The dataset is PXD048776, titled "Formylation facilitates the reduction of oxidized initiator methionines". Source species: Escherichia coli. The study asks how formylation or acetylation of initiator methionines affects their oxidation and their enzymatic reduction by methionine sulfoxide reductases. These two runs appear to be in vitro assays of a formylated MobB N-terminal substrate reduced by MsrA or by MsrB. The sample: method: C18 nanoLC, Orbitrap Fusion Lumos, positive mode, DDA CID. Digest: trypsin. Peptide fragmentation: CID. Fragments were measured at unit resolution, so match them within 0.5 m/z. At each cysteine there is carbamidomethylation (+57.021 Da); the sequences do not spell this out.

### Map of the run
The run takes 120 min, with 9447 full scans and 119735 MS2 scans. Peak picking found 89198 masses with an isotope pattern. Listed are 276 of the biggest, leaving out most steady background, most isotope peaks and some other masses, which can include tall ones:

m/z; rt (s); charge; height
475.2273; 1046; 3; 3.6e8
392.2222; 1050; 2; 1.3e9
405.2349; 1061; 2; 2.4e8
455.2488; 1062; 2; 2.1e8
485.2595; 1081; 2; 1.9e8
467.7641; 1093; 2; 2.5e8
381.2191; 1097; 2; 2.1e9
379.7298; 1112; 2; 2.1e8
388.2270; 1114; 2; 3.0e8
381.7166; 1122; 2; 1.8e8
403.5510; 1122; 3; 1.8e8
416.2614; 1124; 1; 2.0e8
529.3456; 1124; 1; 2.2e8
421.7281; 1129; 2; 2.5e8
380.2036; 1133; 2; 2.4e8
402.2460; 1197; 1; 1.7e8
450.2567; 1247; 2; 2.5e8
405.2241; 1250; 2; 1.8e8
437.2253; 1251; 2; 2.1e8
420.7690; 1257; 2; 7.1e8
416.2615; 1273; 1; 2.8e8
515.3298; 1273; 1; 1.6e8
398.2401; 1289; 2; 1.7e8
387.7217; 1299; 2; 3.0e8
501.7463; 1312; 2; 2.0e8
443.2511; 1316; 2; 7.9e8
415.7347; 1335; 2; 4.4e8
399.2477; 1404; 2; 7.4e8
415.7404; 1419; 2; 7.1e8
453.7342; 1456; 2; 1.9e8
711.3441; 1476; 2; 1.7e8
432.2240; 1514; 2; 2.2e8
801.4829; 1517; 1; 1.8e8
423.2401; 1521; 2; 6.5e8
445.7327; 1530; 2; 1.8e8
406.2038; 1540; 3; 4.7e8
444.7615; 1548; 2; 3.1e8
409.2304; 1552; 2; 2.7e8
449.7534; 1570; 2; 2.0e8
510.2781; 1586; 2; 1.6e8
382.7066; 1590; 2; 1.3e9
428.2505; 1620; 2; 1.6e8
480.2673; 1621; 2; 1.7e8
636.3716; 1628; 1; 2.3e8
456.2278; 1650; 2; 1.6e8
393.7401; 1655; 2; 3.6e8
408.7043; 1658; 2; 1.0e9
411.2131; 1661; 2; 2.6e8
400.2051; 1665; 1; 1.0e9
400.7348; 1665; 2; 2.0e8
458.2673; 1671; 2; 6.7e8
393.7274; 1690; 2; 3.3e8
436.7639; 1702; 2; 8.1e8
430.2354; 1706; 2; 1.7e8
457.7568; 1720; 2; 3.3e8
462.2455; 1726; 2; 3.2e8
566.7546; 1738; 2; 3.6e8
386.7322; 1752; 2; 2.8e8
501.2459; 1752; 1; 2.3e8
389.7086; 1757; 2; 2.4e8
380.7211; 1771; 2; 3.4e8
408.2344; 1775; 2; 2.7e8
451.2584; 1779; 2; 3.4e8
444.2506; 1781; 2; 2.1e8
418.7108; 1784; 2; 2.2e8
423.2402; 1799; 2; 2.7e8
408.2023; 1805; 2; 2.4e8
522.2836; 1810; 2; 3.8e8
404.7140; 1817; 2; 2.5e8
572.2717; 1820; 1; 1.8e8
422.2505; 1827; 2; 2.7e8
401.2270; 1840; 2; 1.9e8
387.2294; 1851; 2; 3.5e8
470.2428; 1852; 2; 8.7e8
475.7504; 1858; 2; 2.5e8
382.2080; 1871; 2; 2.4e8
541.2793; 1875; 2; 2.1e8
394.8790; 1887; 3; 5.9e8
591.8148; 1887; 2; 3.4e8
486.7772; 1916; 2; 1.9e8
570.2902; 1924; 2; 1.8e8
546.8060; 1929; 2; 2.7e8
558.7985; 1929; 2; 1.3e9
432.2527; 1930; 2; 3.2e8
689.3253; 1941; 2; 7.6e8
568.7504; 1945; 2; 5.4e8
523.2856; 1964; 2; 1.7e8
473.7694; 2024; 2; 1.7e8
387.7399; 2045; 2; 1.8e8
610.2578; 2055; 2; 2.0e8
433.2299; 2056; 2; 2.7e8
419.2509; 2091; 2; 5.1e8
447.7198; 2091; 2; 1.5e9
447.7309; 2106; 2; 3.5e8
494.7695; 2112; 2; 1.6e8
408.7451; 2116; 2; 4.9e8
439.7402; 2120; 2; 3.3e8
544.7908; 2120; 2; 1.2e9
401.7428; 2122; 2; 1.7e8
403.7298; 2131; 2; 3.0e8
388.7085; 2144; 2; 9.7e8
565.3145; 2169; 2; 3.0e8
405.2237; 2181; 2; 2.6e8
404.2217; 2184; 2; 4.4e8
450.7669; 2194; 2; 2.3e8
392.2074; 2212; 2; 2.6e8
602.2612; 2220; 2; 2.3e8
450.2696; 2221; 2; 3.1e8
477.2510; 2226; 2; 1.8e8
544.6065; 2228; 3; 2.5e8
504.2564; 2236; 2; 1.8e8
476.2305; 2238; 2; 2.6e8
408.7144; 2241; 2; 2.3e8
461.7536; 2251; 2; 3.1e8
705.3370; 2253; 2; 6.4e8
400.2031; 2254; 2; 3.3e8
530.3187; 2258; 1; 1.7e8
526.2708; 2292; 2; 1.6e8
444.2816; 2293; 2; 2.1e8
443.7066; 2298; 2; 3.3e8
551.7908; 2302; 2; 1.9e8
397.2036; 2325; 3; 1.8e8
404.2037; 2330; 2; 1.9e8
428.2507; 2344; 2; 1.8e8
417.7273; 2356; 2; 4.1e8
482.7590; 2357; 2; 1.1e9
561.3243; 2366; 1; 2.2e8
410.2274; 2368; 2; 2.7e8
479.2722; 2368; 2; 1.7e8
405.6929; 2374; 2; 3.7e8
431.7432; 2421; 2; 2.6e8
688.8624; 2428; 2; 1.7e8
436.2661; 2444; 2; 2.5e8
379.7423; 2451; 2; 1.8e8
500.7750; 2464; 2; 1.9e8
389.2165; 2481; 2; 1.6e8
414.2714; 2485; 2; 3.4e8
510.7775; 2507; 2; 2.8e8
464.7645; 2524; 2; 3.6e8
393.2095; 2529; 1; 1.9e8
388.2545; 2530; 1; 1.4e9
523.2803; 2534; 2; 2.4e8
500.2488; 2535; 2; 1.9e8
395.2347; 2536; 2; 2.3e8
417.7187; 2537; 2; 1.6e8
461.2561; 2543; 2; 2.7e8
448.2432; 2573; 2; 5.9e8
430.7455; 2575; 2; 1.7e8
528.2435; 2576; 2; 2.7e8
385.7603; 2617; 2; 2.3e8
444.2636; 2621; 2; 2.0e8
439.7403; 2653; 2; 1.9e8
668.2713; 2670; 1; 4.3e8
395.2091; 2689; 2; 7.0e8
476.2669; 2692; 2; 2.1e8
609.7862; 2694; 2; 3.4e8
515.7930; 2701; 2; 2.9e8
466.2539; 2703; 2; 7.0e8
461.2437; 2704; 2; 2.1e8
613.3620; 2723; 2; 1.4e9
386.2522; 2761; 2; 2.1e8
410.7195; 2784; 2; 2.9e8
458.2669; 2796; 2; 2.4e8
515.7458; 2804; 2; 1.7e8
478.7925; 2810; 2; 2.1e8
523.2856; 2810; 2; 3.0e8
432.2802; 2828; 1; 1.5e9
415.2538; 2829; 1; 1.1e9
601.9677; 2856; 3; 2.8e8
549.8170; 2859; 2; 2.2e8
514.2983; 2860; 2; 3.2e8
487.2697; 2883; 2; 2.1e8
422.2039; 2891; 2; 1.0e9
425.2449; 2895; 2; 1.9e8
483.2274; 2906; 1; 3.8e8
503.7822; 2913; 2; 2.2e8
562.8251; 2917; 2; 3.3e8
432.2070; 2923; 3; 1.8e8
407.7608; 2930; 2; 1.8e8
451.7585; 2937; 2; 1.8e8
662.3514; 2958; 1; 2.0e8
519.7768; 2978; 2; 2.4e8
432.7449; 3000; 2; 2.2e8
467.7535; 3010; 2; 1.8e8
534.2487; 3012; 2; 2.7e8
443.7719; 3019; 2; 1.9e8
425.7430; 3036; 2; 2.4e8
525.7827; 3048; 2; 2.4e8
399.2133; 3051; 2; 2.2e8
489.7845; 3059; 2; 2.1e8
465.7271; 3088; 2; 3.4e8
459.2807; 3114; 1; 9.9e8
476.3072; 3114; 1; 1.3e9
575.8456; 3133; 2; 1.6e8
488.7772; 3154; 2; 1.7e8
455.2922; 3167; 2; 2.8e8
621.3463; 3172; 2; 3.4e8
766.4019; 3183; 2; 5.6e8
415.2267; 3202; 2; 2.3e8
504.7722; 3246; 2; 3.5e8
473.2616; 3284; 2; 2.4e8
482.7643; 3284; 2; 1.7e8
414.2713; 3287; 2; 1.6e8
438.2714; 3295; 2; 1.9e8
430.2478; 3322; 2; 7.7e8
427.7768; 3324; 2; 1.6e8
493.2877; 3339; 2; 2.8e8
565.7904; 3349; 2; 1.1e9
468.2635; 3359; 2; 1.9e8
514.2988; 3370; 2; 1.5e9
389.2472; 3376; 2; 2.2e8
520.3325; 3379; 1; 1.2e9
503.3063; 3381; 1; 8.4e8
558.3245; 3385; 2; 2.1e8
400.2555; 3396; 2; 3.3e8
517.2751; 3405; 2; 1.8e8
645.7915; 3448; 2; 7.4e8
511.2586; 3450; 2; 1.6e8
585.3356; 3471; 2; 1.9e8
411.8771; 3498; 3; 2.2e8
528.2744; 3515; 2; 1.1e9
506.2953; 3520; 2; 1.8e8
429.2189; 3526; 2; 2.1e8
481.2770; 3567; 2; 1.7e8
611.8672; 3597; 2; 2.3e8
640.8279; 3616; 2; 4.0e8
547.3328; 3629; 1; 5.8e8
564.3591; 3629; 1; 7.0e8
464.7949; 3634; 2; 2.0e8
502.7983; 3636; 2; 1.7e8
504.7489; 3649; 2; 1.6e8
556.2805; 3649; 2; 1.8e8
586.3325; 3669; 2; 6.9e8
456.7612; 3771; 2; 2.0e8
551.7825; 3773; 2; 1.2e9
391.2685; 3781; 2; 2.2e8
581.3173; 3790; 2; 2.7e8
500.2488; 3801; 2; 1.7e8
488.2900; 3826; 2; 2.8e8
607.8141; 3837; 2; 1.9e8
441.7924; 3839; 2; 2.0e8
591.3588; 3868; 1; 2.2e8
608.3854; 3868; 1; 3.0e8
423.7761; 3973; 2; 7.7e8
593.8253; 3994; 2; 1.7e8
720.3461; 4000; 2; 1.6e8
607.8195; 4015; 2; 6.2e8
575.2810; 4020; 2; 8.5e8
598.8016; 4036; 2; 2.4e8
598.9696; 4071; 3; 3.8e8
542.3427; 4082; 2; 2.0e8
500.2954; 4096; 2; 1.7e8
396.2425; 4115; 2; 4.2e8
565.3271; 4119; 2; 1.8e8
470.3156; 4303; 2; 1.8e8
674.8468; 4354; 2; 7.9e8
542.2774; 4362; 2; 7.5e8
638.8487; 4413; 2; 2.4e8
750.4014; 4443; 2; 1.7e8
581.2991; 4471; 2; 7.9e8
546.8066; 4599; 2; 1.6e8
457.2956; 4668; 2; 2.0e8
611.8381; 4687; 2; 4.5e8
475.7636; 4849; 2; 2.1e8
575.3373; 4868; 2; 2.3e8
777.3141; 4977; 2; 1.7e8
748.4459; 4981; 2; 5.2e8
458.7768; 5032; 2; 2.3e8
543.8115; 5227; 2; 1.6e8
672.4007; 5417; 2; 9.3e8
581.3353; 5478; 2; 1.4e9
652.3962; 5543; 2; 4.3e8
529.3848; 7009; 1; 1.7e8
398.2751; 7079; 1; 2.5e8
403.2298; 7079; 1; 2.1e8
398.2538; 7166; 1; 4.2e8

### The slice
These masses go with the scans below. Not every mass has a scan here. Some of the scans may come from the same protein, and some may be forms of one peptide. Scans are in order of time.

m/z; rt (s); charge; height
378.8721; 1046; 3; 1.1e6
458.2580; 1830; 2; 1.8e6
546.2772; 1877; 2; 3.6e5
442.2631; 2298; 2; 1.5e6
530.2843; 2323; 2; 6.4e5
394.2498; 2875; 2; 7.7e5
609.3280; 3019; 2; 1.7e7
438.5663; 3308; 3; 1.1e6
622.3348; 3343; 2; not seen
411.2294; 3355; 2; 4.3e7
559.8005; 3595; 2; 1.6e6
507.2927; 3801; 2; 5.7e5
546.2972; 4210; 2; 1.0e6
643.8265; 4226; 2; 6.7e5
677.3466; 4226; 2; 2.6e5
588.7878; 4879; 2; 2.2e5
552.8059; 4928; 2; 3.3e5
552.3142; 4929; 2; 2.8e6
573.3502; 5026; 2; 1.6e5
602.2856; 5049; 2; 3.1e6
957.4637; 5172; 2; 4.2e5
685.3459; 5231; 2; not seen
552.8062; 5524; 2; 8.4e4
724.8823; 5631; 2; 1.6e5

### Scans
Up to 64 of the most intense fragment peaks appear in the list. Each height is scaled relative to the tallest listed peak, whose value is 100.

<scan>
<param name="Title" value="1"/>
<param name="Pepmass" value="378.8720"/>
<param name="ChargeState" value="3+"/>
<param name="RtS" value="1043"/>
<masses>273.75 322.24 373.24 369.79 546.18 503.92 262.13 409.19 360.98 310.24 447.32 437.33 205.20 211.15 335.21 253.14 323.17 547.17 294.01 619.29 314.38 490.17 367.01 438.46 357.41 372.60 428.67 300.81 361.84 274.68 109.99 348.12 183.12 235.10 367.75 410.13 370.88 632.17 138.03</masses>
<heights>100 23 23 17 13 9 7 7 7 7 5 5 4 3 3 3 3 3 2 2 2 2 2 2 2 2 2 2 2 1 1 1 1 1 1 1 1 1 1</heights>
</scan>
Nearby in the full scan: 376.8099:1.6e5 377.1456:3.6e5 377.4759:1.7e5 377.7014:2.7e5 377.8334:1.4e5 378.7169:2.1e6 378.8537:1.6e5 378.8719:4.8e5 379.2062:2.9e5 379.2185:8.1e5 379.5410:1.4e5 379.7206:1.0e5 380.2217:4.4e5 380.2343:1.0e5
Proposed peptide: KLHEHIDSR
Conf.: 0.98
Also possible: n/a
Fragment annotation: 262.13 is y_2, 369.79 is y_6-H2O²⁺, 373.24 is parent-H2O³⁺, 437.33 is b_7²⁺, 447.32 is y_7²⁺, 490.17 is y_4, 503.92 is y_8²⁺

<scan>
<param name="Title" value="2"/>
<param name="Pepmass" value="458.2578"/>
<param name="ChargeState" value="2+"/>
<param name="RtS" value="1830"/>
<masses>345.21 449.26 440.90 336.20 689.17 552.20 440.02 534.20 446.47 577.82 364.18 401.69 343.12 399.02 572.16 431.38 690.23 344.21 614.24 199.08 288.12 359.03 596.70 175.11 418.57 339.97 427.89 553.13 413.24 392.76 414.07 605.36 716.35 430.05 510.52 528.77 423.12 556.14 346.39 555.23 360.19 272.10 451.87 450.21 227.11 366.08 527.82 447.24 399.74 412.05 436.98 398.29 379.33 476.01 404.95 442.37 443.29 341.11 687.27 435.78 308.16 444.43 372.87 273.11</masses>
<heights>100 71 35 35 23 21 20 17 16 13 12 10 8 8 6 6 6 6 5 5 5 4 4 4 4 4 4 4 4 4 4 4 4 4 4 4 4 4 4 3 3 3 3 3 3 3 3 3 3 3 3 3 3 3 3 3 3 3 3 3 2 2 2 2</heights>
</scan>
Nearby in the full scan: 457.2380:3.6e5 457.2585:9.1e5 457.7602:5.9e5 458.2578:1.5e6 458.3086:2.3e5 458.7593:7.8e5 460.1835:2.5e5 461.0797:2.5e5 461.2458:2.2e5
Proposed peptide: LLHTM[+31.9898]LR
Conf.: 0.90
Also possible: n/a
Fragment annotation: 175.11 is y_1, 199.08 is a_2, 227.11 is b_2, 288.12 is y_2, 336.20 is a_3, 345.21 is y_5²⁺, 364.18 is b_3, 401.69 is y_6²⁺, 449.26 is parent-H2O²⁺, 534.20 is y_4-H2O, 552.20 is y_4, 553.13 is y_4 13C, 689.17 is y_5, 690.23 is y_5 13C

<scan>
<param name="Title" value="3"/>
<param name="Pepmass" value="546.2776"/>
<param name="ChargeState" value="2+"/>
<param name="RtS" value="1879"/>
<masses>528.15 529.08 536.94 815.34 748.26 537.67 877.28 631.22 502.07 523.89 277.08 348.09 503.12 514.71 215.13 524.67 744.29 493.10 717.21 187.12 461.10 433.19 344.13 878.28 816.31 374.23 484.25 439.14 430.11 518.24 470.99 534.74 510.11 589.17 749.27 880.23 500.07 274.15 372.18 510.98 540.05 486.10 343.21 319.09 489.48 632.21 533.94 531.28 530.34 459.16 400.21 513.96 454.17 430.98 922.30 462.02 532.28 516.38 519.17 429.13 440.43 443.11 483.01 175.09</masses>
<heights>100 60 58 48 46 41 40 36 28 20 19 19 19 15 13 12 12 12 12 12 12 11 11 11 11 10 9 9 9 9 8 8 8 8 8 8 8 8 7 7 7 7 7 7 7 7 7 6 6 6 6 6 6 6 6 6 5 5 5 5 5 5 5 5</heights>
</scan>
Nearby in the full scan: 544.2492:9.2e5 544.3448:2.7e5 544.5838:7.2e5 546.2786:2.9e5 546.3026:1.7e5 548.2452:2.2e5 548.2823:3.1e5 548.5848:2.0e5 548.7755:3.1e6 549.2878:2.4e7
Proposed peptide: LM[+31.9898]AIQEQAR
Conf.: 0.90
Also possible: n/a
Fragment annotation: 175.09 is y_1, 277.08 is b_2, 348.09 is b_3, 374.23 is y_3, 433.19 is a_4, 443.11 is b_4-H2O, 461.10 is b_4, 486.10 is y_4-NH3, 503.12 is y_4, 536.94 is parent-H2O²⁺, 589.17 is b_5, 631.22 is y_5, 632.21 is y_5 13C, 744.29 is y_6, 815.34 is y_7, 816.31 is y_7 13C

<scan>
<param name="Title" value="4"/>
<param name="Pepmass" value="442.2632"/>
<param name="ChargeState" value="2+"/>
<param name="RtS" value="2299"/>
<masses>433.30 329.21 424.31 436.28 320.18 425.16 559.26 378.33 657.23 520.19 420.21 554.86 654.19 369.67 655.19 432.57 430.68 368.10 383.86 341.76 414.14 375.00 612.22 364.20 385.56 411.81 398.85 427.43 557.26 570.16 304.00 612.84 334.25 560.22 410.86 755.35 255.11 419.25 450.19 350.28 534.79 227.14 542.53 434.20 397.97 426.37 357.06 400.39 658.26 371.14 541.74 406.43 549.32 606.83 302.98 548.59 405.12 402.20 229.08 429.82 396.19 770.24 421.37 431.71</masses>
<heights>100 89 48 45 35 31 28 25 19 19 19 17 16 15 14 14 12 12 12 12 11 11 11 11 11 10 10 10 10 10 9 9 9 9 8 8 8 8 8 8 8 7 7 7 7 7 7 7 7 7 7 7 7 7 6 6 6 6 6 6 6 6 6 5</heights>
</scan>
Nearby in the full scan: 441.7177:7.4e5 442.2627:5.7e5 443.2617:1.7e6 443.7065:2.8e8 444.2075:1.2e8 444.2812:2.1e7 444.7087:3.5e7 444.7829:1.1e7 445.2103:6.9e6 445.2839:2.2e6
Compared with scan 2, the neutral mass is about 31.99 Da lighter. The peaks in common include scan 2's b_2 and b_3. Shifted by that mass, divided by the ion's charge: scan 2's y_4 to 520.19, y_5 to 657.23, y_5²⁺ to 329.21.
Proposed peptide: LLHTMLR
Conf.: 0.85
Also possible: n/a
Fragment annotation: 227.14 is b_2, 329.21 is y_5²⁺, 364.20 is b_3, 402.20 is y_3-NH3, 419.25 is y_3, 433.30 is parent-H2O²⁺, 520.19 is y_4, 657.23 is y_5, 658.26 is y_5 13C, 770.24 is y_6

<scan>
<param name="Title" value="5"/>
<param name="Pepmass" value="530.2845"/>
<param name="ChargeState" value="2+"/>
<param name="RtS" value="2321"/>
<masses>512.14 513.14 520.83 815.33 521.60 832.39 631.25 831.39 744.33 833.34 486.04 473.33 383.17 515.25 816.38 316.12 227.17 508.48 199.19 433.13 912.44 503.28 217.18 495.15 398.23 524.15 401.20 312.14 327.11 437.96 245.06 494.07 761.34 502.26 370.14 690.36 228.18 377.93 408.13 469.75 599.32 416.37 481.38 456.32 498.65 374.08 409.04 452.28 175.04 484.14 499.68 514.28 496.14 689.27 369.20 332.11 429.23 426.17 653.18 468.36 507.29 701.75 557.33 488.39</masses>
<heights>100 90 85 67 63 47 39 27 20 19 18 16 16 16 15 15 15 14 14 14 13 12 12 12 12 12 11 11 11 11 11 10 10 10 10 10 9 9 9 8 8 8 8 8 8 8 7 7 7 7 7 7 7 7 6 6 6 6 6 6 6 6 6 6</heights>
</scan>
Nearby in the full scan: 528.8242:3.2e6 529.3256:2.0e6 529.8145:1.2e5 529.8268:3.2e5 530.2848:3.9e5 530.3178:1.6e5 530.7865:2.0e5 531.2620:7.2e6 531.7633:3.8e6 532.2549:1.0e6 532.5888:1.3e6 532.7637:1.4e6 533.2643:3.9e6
Compared with scan 3, the neutral mass is about 31.99 Da lighter. Shared peaks include that scan's y_1, y_3, y_4, y_5, y_6 and y_7. Moved by the same mass: scan 3's b_2 to 245.06, b_3 to 316.12, b_4 to 429.23, b_5 to 557.33.
Proposed peptide: LMAIQEQAR
Conf.: 0.99
Also possible: n/a
Fragment annotation: 175.04 is y_1, 217.18 is a_2, 245.06 is b_2, 316.12 is b_3, 374.08 is y_3, 401.20 is a_4, 408.13 is y_7²⁺, 429.23 is b_4, 503.28 is y_4, 520.83 is parent-H2O²⁺, 557.33 is b_5, 631.25 is y_5, 744.33 is y_6, 815.33 is y_7, 816.38 is y_7 13C

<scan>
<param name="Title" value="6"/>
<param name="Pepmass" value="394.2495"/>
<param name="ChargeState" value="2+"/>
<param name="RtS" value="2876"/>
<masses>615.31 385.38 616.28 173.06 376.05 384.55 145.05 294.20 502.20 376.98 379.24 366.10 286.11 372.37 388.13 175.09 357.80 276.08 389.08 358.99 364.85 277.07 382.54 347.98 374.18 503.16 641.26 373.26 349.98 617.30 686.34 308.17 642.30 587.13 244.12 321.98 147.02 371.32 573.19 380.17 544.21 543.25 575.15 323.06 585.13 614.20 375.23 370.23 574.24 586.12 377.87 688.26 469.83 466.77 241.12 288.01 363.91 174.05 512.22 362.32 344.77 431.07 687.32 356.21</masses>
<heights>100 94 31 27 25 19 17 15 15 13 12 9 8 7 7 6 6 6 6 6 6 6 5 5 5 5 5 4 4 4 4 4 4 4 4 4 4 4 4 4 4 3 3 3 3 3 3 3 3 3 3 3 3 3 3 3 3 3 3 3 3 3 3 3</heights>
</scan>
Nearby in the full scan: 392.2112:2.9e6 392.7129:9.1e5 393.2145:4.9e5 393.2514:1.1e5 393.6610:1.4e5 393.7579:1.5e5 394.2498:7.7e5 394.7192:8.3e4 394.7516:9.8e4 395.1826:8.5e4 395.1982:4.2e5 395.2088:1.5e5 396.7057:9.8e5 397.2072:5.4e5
Proposed peptide: TALLLEK
Conf.: 0.99
Also possible: n/a
Fragment annotation: 145.05 is a_2, 147.02 is y_1, 173.06 is b_2, 276.08 is y_2, 286.11 is b_3, 385.38 is parent-H2O²⁺, 502.20 is y_4, 503.16 is y_4 13C, 512.22 is b_5, 615.31 is y_5, 616.28 is y_5 13C, 641.26 is b_6, 686.34 is y_6

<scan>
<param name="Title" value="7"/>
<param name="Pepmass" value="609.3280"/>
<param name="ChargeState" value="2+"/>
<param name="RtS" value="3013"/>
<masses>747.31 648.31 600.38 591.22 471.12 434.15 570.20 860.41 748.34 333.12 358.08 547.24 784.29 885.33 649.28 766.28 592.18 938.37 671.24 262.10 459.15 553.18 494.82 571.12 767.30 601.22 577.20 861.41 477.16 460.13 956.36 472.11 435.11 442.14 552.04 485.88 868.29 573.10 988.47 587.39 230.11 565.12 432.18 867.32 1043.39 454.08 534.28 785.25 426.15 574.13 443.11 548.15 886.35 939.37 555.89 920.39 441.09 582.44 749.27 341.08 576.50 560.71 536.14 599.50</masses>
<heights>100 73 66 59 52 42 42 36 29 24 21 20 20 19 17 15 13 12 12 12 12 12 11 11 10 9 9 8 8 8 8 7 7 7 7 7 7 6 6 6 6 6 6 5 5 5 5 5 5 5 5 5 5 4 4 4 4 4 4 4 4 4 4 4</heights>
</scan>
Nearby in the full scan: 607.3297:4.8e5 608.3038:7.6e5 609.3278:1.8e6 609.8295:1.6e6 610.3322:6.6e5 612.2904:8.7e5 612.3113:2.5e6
Proposed peptide: DNQIVTLTASR
Conf.: 0.99
Also possible: n/a
Fragment annotation: 230.11 is b_2, 262.10 is y_2, 333.12 is y_3, 341.08 is b_3-NH3, 358.08 is b_3, 434.15 is y_4, 435.11 is y_4 13C, 454.08 is b_4-NH3, 471.12 is b_4, 472.11 is b_4 13C, 494.82 is y_9²⁺, 547.24 is y_5, 548.15 is y_5 13C, 553.18 is b_5-NH3, 570.20 is b_5, 571.12 is b_5 13C, 600.38 is parent-H2O²⁺, 648.31 is y_6, 649.28 is y_6 13C, 671.24 is b_6, 747.31 is y_7, 748.34 is y_7 13C, 766.28 is b_7-H2O, 784.29 is b_7, 785.25 is b_7 13C, 860.41 is y_8, 861.41 is y_8 13C, 867.32 is b_8-H2O, 868.29 is b_8-NH3, 885.33 is b_8, 886.35 is b_8 13C, 938.37 is b_9-H2O, 956.36 is b_9, 988.47 is y_9, 1043.39 is b_10

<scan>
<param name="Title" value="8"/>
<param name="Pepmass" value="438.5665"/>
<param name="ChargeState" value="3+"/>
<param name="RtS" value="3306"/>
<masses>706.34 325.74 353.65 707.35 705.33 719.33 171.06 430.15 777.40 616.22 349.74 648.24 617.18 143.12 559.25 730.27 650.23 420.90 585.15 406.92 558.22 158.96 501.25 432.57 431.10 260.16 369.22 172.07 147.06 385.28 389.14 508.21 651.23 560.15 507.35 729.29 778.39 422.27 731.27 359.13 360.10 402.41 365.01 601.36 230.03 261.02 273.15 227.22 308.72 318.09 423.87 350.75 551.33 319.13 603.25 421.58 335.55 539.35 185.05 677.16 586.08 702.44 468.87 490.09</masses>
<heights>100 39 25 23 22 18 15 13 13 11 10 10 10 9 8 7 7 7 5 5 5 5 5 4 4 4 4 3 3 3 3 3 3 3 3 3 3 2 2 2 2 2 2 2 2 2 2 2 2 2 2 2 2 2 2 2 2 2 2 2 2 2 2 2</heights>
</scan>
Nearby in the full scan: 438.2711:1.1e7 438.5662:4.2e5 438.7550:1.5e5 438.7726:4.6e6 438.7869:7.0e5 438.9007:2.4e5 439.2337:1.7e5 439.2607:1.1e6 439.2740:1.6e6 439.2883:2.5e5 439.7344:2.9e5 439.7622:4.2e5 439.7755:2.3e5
Proposed peptide: GHTAAFIDLSGPK
Conf.: 0.90
Also possible: n/a
Fragment annotation: 147.06 is y_1, 349.74 is b_7²⁺, 430.15 is y_8-NH3²⁺ or y_8-H2O²⁺, 501.25 is y_5, 507.35 is b_10²⁺, 585.15 is b_6, 586.08 is b_6 13C, 616.22 is y_6, 729.29 is y_7

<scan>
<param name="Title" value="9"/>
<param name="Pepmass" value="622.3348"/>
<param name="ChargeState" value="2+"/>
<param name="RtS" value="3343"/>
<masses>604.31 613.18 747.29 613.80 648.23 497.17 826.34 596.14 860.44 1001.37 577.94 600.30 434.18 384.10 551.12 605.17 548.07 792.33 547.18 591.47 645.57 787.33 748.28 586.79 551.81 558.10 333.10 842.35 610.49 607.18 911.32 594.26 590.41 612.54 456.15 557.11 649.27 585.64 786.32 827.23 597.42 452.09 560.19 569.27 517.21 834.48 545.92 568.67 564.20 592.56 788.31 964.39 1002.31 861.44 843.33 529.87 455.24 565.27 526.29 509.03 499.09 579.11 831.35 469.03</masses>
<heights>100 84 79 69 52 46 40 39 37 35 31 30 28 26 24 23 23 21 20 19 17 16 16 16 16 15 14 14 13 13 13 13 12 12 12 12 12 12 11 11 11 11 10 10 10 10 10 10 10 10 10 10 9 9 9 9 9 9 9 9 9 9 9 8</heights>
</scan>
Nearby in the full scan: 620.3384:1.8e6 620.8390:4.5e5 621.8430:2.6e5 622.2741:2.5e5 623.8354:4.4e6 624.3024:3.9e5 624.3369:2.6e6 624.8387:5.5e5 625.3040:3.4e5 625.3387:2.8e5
Against scan 7, the neutral mass is about 26.01 Da heavier. Shared peaks include that scan's y_3, y_4, y_5, y_6, y_7 and y_8. Shifted by that mass: that scan's b_3 to 384.10, b_4 to 497.17, b_5 to 596.14, b_8 to 911.32.
Proposed peptide: [+26.0157]-DNQIVTLTASR
Conf.: 0.80
Also possible: n/a
Fragment annotation: 333.10 is y_3, 384.10 is b_3, 434.18 is y_4, 497.17 is b_4, 547.18 is y_5, 551.81 is y_10²⁺, 596.14 is b_5, 613.18 is parent-H2O²⁺, 648.23 is y_6, 649.27 is y_6 13C, 747.29 is y_7, 748.28 is y_7 13C, 792.33 is b_7-H2O, 860.44 is y_8, 861.44 is y_8 13C, 911.32 is b_8, 964.39 is b_9-H2O

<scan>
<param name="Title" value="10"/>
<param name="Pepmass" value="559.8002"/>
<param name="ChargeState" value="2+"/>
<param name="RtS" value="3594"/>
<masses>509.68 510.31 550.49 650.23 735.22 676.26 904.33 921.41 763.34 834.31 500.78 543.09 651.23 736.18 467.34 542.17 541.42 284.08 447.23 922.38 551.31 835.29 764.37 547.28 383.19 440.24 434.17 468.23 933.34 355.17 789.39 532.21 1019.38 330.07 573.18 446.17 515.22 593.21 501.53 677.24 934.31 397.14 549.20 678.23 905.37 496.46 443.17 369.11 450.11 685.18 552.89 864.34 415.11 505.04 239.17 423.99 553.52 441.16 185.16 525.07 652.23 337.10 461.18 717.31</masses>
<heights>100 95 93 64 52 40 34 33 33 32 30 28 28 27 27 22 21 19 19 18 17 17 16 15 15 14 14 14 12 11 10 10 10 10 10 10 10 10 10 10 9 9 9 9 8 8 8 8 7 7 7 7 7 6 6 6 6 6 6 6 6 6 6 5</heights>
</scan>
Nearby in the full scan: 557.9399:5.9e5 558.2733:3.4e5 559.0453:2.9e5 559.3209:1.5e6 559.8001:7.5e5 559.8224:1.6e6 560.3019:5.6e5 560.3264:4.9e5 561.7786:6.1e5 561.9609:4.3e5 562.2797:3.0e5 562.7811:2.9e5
Proposed peptide: VDDIELSLSK
Conf.: 0.99
Also possible: n/a
Fragment annotation: 330.07 is b_3, 415.11 is a_4, 434.17 is y_4, 443.17 is b_4, 510.31 is y_9²⁺, 547.28 is y_5, 550.49 is parent-H2O²⁺, 676.26 is y_6, 677.24 is y_6 13C, 685.18 is b_6, 789.39 is y_7, 904.33 is y_8, 905.37 is y_8 13C, 1019.38 is y_9

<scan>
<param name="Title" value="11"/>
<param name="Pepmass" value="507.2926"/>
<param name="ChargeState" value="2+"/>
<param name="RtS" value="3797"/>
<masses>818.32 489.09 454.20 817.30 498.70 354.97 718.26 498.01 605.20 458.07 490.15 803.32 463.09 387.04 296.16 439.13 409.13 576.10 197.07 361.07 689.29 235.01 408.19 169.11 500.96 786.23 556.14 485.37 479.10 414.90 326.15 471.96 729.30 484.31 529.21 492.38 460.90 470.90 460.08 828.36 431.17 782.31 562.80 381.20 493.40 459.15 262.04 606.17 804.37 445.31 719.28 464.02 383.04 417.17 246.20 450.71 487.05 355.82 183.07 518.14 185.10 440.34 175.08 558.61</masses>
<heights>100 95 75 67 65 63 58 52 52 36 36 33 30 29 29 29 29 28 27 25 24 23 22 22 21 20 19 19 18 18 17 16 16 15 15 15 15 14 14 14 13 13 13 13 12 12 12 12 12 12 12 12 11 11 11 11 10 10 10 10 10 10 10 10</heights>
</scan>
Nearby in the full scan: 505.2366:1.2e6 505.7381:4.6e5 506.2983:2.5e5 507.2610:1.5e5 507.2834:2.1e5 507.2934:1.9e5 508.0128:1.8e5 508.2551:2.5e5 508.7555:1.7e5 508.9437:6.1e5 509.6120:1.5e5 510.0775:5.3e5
Proposed peptide: PVVIFPEGR
Conf.: 0.99
Also possible: n/a
Fragment annotation: 169.11 is a_2, 175.08 is y_1, 197.07 is b_2, 296.16 is b_3, 361.07 is y_3, 409.13 is b_4, 458.07 is y_4, 459.15 is y_4 13C, 498.01 is parent-H2O²⁺, 605.20 is y_5, 606.17 is y_5 13C, 718.26 is y_6, 719.28 is y_6 13C, 782.31 is b_7, 817.30 is y_7

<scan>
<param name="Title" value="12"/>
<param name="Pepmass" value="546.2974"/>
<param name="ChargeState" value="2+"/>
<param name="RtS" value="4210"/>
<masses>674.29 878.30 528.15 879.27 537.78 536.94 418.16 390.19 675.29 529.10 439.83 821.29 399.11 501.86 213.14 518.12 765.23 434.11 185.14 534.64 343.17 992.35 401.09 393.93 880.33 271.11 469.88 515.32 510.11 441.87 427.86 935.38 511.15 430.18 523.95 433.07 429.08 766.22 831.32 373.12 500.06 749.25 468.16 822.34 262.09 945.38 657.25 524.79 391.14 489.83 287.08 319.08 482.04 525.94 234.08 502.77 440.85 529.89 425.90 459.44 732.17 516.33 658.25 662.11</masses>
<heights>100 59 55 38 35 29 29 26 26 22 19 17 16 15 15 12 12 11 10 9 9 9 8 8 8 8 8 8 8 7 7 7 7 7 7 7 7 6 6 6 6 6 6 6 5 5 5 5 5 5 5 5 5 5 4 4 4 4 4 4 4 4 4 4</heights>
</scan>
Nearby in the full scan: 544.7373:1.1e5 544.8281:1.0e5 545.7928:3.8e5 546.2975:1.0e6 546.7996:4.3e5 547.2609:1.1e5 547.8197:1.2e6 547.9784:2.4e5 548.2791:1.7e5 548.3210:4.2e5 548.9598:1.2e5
Proposed peptide: VGNFPFSPVK
Conf.: 0.99
Also possible: n/a
Fragment annotation: 271.11 is b_3, 343.17 is y_3, 390.19 is a_4, 401.09 is b_4-NH3, 418.16 is b_4, 430.18 is y_4, 468.16 is y_8²⁺, 515.32 is b_5, 657.25 is y_6-NH3, 674.29 is y_6, 675.29 is y_6 13C, 732.17 is b_7-NH3, 749.25 is b_7, 821.29 is y_7, 822.34 is y_7 13C, 935.38 is y_8, 945.38 is b_9, 992.35 is y_9

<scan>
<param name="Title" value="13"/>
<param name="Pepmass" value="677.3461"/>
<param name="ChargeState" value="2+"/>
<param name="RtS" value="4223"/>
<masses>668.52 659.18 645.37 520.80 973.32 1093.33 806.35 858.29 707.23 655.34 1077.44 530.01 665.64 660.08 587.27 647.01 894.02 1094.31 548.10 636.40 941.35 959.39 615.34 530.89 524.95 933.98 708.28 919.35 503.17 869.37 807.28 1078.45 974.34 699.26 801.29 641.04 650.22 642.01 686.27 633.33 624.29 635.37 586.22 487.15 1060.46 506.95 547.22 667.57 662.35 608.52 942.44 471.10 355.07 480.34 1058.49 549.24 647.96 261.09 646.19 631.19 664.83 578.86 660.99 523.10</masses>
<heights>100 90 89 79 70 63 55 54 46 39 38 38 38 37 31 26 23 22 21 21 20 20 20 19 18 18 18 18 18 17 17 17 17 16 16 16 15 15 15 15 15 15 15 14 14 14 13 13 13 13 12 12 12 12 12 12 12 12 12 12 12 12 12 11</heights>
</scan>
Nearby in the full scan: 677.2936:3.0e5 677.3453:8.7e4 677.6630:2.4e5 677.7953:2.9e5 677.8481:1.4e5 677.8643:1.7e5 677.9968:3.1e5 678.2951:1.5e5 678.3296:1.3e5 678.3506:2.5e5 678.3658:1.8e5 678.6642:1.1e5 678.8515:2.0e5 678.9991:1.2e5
Proposed peptide: YLGTIM[+15.9949]SPWAAK
Conf.: 0.35
Also possible: n/a
Fragment annotation: 548.10 is b_5, 659.18 is y_6, 660.08 is y_6 13C, 668.52 is parent-H2O²⁺, 806.35 is y_7, 807.28 is y_7 13C, 919.35 is y_8, 1077.44 is y_10, 1078.45 is y_10 13C

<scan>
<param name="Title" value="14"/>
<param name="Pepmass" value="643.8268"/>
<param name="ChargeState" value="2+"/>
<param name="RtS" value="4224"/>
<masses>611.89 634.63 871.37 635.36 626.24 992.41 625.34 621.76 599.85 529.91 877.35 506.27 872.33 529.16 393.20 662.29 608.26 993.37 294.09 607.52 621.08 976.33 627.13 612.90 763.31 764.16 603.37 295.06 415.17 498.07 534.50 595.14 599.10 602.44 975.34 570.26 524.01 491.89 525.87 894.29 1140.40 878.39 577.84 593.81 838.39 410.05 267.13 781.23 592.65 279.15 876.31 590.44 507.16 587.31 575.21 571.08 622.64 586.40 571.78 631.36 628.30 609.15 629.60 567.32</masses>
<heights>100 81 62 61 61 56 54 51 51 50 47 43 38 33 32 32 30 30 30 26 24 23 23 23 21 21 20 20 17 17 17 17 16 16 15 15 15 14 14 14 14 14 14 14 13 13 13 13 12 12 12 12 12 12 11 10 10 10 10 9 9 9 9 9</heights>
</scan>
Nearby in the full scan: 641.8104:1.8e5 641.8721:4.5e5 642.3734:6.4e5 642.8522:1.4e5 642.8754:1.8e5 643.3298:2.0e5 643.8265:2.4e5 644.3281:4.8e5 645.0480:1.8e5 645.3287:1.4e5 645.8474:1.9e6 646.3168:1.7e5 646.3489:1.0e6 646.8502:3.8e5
Proposed peptide: M[+15.9949]FDNTGVIVFK
Conf.: 0.99
Also possible: n/a
Fragment annotation: 294.09 is y_2, 295.06 is b_2, 393.20 is y_3, 410.05 is b_3, 506.27 is y_4, 524.01 is b_4, 570.26 is y_10²⁺, 634.63 is parent-H2O²⁺, 662.29 is y_6, 763.31 is y_7 or b_7-H2O, 781.23 is b_7, 876.31 is b_8-H2O, 877.35 is y_8, 878.39 is y_8 13C, 894.29 is b_8, 975.34 is b_9-H2O, 976.33 is b_9-NH3, 992.41 is y_9, 1140.40 is b_10

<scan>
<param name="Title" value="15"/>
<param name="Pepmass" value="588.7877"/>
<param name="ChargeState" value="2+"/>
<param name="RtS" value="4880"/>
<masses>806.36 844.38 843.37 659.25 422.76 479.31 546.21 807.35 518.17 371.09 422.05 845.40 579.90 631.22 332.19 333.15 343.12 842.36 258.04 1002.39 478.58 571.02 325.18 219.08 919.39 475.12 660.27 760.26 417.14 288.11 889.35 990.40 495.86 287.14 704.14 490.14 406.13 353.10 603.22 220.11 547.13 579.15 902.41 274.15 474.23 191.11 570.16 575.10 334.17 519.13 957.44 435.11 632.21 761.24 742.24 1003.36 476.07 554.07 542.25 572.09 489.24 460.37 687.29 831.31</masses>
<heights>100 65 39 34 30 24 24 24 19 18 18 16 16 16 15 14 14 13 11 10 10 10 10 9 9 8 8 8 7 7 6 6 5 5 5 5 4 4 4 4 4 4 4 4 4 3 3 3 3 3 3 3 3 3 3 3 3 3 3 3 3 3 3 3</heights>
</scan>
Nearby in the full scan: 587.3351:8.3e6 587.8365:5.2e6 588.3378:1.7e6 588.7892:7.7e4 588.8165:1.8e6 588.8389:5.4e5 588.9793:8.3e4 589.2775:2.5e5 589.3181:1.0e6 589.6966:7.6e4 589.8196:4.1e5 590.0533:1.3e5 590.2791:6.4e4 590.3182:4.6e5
Proposed peptide: WFPDLDDIR
Conf.: 0.98
Also possible: n/a
Fragment annotation: 288.11 is y_2, 518.17 is y_4, 519.13 is y_4 13C, 546.21 is b_4, 547.13 is b_4 13C, 579.90 is parent-H2O²⁺, 631.22 is y_5, 632.21 is y_5 13C, 659.25 is b_5, 660.27 is b_5 13C, 843.37 is y_7, 889.35 is b_7, 990.40 is y_8, 1002.39 is b_8, 1003.36 is b_8 13C

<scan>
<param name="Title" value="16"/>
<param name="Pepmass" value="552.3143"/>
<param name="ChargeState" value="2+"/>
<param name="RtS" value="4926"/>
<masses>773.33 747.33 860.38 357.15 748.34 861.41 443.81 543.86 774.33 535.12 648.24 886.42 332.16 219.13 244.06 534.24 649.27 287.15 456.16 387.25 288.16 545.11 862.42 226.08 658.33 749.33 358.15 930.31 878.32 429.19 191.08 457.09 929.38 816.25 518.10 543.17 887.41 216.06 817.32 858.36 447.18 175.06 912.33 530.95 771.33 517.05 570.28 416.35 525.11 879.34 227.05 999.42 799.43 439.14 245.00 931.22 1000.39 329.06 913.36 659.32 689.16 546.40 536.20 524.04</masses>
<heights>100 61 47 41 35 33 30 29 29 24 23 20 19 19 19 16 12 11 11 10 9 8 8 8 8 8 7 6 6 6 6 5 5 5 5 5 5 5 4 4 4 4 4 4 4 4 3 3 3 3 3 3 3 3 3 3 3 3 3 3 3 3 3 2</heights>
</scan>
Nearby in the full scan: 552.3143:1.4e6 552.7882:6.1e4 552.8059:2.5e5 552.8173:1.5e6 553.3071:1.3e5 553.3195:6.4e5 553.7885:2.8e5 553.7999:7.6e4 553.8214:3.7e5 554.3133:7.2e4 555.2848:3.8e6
Proposed peptide: NEIVNFVLR
Conf.: 0.99
Also possible: n/a
Fragment annotation: 175.06 is y_1, 216.06 is a_2, 226.08 is b_2-H2O, 244.06 is b_2, 288.16 is y_2, 329.06 is a_3, 357.15 is b_3, 358.15 is b_3 13C, 387.25 is y_3, 439.14 is b_4-NH3, 456.16 is b_4, 534.24 is y_4, 570.28 is b_5, 648.24 is y_5, 649.27 is y_5 13C, 747.33 is y_6, 748.34 is y_6 13C, 816.25 is b_7, 860.38 is y_7, 861.41 is y_7 13C, 912.33 is b_8-NH3, 913.36 is b_8-NH3 13C, 929.38 is b_8

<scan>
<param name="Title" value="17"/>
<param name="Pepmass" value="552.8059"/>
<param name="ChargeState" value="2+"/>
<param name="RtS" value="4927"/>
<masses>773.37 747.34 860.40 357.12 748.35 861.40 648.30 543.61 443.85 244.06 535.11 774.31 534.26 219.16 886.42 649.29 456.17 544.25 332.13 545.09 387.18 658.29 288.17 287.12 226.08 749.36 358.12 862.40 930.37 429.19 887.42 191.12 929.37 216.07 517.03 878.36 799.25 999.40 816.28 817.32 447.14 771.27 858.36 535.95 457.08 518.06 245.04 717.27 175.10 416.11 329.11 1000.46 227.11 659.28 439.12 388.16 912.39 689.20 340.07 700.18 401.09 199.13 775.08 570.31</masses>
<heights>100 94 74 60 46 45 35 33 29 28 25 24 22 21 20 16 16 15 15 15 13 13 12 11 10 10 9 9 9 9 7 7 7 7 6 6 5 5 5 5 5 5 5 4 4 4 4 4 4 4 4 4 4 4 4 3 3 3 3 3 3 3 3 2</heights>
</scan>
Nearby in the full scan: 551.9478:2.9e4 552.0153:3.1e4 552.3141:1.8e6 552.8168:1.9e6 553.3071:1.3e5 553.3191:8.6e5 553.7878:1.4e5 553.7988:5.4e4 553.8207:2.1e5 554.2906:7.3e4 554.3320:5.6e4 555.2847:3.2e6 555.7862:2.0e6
Relative to scan 16, the neutral mass is about 0.98 Da heavier. Recurring here: scan 16's b_2, b_3, b_4, y_1, y_2, y_3 and y_4.
Proposed peptide: NEIVN[+0.9840]FVLR
Conf.: 0.55
Also possible: NEIVNFVLR at M+1 - 0.05
Fragment annotation under the best match: 175.10 is y_1, 216.07 is a_2, 226.08 is b_2-H2O, 244.06 is b_2, 288.17 is y_2, 329.11 is a_3, 340.07 is b_3-NH3, 357.12 is b_3, 358.12 is b_3 13C, 387.18 is y_3, 388.16 is y_3 13C, 439.12 is b_4-NH3, 456.17 is b_4, 457.08 is b_4 13C, 534.26 is y_4, 543.61 is parent-H2O²⁺, 649.29 is y_5, 700.18 is b_6-H2O, 748.35 is y_6, 749.36 is y_6 13C, 799.25 is b_7-H2O, 817.32 is b_7, 861.40 is y_7, 862.40 is y_7 13C, 912.39 is b_8-H2O, 930.37 is b_8

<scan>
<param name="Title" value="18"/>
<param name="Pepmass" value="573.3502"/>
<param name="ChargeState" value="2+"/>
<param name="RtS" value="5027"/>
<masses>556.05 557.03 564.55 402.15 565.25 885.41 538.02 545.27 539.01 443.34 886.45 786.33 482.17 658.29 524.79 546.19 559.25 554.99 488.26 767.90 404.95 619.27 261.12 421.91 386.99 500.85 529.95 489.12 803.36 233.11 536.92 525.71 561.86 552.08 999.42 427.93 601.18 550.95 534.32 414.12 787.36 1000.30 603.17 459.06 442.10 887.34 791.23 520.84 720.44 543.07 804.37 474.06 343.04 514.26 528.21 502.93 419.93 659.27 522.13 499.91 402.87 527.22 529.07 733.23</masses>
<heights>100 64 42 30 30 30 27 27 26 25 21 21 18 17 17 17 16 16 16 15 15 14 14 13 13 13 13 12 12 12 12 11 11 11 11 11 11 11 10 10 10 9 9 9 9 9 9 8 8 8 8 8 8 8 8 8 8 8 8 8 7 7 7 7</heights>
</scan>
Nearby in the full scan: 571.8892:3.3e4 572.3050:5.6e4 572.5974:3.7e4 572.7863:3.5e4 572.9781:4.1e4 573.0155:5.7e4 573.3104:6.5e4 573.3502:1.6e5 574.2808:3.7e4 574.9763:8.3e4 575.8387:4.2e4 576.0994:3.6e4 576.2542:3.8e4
Proposed peptide: LFVQIGEVIK
Conf.: 0.99
Also possible: n/a
Fragment annotation: 233.11 is a_2, 261.12 is b_2, 443.34 is y_8²⁺, 488.26 is y_4 or b_4, 527.22 is y_5-H2O, 528.21 is y_5-NH3, 545.27 is y_5, 564.55 is parent-H2O²⁺, 658.29 is y_6 or b_6, 786.33 is y_7, 885.41 is y_8

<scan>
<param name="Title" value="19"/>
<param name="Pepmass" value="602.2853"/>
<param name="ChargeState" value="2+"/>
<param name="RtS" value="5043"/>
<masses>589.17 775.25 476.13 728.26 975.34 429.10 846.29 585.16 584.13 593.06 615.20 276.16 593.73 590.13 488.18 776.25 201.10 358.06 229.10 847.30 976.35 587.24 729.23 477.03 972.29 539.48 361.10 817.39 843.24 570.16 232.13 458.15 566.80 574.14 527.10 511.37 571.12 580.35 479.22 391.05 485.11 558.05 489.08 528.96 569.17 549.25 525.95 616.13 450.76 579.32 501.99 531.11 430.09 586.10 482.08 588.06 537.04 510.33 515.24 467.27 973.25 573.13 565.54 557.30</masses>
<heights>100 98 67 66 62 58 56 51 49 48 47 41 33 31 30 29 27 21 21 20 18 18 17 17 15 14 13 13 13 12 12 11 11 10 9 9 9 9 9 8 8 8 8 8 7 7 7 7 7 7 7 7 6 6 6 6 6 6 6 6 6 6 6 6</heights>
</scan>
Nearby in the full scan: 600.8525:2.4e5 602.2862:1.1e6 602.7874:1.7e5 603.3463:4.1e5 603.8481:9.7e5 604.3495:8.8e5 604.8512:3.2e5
Proposed peptide: DIEAWLDEGR
Conf.: 0.99
Also possible: n/a
Fragment annotation: 201.10 is a_2, 229.10 is b_2, 232.13 is y_2, 358.06 is b_3, 361.10 is y_3, 429.10 is b_4, 430.09 is b_4 13C, 458.15 is y_4-H2O, 476.13 is y_4, 477.03 is y_4 13C, 479.22 is y_8-H2O²⁺, 488.18 is y_8²⁺, 587.24 is a_5, 589.17 is y_5, 590.13 is y_5 13C, 593.06 is parent-H2O²⁺, 615.20 is b_5, 616.13 is b_5 13C, 728.26 is b_6, 729.23 is b_6 13C, 775.25 is y_6, 776.25 is y_6 13C, 843.24 is b_7, 846.29 is y_7, 847.30 is y_7 13C, 972.29 is b_8, 973.25 is b_8 13C, 975.34 is y_8, 976.35 is y_8 13C

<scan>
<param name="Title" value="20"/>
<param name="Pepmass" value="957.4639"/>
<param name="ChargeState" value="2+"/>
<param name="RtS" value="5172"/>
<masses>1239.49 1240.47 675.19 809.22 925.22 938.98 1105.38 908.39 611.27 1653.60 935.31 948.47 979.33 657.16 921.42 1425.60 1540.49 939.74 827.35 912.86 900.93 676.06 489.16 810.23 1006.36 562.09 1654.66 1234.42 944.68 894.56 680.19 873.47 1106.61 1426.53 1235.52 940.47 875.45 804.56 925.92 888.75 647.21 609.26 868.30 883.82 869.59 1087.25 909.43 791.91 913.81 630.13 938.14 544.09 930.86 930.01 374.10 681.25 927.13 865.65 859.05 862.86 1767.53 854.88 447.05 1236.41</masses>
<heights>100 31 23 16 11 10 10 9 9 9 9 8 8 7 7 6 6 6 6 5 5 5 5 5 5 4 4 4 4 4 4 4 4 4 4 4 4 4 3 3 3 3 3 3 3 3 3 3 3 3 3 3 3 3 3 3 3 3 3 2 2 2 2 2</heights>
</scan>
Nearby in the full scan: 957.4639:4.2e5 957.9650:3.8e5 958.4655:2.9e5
Proposed peptide: IM[+15.9949]LDGEPYAVEASEFVK
Conf.: 0.99
Also possible: n/a
Fragment annotation: 374.10 is b_3, 489.16 is b_4, 609.26 is y_5, 611.27 is y_11-H2O²⁺, 647.21 is a_6, 657.16 is b_6-H2O, 675.19 is b_6, 676.06 is b_6 13C, 680.19 is y_6, 809.22 is y_7, 810.23 is y_7 13C, 827.35 is y_15²⁺, 900.93 is y_16²⁺, 908.39 is y_8, 909.43 is y_8 13C, 935.31 is b_8, 948.47 is parent-H2O²⁺, 979.33 is y_9, 1006.36 is b_9, 1105.38 is b_10, 1234.42 is b_11, 1235.52 is b_11 13C, 1239.49 is y_11, 1240.47 is y_11 13C, 1425.60 is y_13, 1426.53 is y_13 13C, 1653.60 is y_15, 1654.66 is y_15 13C

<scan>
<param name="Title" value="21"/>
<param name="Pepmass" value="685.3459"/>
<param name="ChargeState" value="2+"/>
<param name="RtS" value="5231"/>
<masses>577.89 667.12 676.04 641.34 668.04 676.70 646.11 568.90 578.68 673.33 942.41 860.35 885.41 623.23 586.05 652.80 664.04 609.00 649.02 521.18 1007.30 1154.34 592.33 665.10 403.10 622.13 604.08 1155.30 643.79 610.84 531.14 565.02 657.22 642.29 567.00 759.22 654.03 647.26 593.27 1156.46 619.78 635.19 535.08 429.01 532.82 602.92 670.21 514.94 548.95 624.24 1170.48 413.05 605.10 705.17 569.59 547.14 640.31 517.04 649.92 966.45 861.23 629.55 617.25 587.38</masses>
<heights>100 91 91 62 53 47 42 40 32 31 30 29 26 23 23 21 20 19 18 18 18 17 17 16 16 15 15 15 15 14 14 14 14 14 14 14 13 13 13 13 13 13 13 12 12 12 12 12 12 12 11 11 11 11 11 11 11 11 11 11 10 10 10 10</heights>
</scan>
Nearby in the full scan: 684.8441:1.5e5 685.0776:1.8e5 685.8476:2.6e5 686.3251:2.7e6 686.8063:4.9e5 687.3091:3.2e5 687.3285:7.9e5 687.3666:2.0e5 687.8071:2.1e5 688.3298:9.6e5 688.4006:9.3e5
Proposed peptide: TLFM[+15.9949]TLDQLDR at M+1
Conf.: 0.99
Also possible: n/a
Fragment annotation: 403.10 is y_3, 531.14 is y_4, 577.89 is y_9²⁺, 646.11 is y_5, 647.26 is y_5 13C, 676.04 is parent-H2O²⁺, 676.70 is parent-NH3²⁺, 705.17 is b_6-H2O, 759.22 is y_6, 860.35 is y_7, 861.23 is y_7 13C, 966.45 is b_8, 1007.30 is y_8, 1154.34 is y_9, 1155.30 is y_9 13C

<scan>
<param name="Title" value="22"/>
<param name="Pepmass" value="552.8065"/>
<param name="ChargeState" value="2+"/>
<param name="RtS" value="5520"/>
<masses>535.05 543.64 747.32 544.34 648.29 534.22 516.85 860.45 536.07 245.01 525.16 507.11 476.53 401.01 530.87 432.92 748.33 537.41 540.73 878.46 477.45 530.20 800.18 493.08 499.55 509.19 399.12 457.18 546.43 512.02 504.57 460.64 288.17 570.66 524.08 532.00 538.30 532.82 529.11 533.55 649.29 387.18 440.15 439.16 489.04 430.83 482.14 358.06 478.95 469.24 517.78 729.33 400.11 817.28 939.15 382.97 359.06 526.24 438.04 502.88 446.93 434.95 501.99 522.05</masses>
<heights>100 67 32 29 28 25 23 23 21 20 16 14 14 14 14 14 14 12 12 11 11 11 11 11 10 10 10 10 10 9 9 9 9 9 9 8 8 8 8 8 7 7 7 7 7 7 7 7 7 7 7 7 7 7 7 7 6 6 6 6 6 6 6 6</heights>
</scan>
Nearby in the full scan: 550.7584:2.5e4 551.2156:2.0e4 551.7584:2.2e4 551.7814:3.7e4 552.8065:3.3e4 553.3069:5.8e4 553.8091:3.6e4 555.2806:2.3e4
Relative to scan 16, the neutral mass is about 0.98 Da heavier. Recurring here: that scan's y_2, y_3, y_4, y_5, y_6 and y_7.
Proposed peptide: N[+0.9840]EIVNFVLR
Conf.: 0.95
Also possible: n/a
Fragment annotation: 245.01 is b_2, 288.17 is y_2, 358.06 is b_3, 387.18 is y_3, 430.83 is y_7²⁺, 439.16 is b_4-H2O, 440.15 is b_4-NH3, 457.18 is b_4, 534.22 is y_4, 543.64 is parent-H2O²⁺, 648.29 is y_5, 649.29 is y_5 13C, 729.33 is y_6-H2O, 747.32 is y_6, 748.33 is y_6 13C, 817.28 is b_7, 860.45 is y_7

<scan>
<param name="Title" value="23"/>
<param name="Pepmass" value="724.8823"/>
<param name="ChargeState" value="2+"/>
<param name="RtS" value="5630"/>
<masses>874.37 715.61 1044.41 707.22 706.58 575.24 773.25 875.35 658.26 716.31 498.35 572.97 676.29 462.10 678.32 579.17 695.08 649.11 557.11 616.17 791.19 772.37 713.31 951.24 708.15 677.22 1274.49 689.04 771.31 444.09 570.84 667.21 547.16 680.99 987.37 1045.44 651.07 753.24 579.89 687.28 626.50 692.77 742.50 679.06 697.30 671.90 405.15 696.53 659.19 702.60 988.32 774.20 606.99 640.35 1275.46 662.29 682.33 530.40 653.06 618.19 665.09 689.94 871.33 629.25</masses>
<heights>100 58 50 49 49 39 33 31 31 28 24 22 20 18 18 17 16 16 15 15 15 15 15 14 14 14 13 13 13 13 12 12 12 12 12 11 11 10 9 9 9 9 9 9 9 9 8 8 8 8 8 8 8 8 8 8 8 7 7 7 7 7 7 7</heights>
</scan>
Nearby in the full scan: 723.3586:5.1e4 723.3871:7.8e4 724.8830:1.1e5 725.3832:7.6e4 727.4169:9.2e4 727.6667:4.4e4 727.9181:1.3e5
Proposed peptide: SGFLGITDCPLLR
Conf.: 0.99
Also possible: n/a
Fragment annotation: 405.15 is b_4, 444.09 is b_5-H2O, 462.10 is b_5, 498.35 is y_4, 547.16 is a_6, 557.11 is b_6-H2O, 575.24 is b_6, 579.17 is y_10²⁺, 640.35 is y_5-H2O, 658.26 is y_5, 659.19 is y_5 13C, 676.29 is b_7, 715.61 is parent-H2O²⁺, 773.25 is y_6, 774.20 is y_6 13C, 791.19 is b_8, 874.37 is y_7, 875.35 is y_7 13C, 951.24 is b_9, 987.37 is y_8, 988.32 is y_8 13C, 1044.41 is y_9, 1045.44 is y_9 13C, 1274.49 is b_12, 1275.46 is b_12 13C

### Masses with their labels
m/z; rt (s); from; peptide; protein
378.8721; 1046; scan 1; KLHEHIDSR; exuR
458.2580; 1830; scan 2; LLHTM[+31.9898]LR; gloA
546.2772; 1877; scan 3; LM[+31.9898]AIQEQAR; exuR
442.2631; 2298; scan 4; LLHTMLR; gloA
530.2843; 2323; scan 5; LMAIQEQAR; exuR
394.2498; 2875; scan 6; TALLLEK; priC
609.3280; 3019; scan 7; DNQIVTLTASR; yajG
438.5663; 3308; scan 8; GHTAAFIDLSGPK; dcd
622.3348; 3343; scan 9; [+26.0157]-DNQIVTLTASR (uncertain); yajG, if the peptide is right
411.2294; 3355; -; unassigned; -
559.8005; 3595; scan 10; VDDIELSLSK; alaA
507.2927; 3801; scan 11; PVVIFPEGR; aas
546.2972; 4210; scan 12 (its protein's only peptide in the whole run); VGNFPFSPVK; rsmF (rests on one peptide)
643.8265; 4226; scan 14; M[+15.9949]FDNTGVIVFK; yeeN
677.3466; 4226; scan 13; YLGTIM[+15.9949]SPWAAK (only a guess); yeaG, if the peptide is right
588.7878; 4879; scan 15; WFPDLDDIR; alaA
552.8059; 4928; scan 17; NEIVN[+0.9840]FVLR (uncertain); yeaG, if the peptide is right
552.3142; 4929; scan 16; NEIVNFVLR; yeaG
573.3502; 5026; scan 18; LFVQIGEVIK; efp
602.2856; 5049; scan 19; DIEAWLDEGR; dcd
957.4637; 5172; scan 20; IM[+15.9949]LDGEPYAVEASEFVK; efp
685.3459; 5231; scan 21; TLFM[+15.9949]TLDQLDR at M+1; hda
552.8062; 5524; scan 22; N[+0.9840]EIVNFVLR; yeaG
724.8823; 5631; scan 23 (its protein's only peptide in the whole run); SGFLGITDCPLLR; yobH (rests on one peptide)

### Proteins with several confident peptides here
- Scans 1, 3 and 5: 2 peptides of Exu regulon transcriptional regulator (exuR, P0ACL3). These scans cover residues 124-132 and 178-186 of its 258 residues.
- Scans 8 and 19: 2 peptides of dCTP deaminase (dcd, P63902). These scans cover residues 7-16 and 46-58 of its 193 residues.
- Scans 10 and 15: 2 peptides of Glutamate-pyruvate aminotransferase AlaA (alaA, P0A959). These scans cover residues 154-162 and 385-394 of its 405 residues.
- Scans 18 and 20: 2 peptides of Elongation factor P (efp, P0A6N6). These scans cover residues 15-31 and 166-175 of its 188 residues.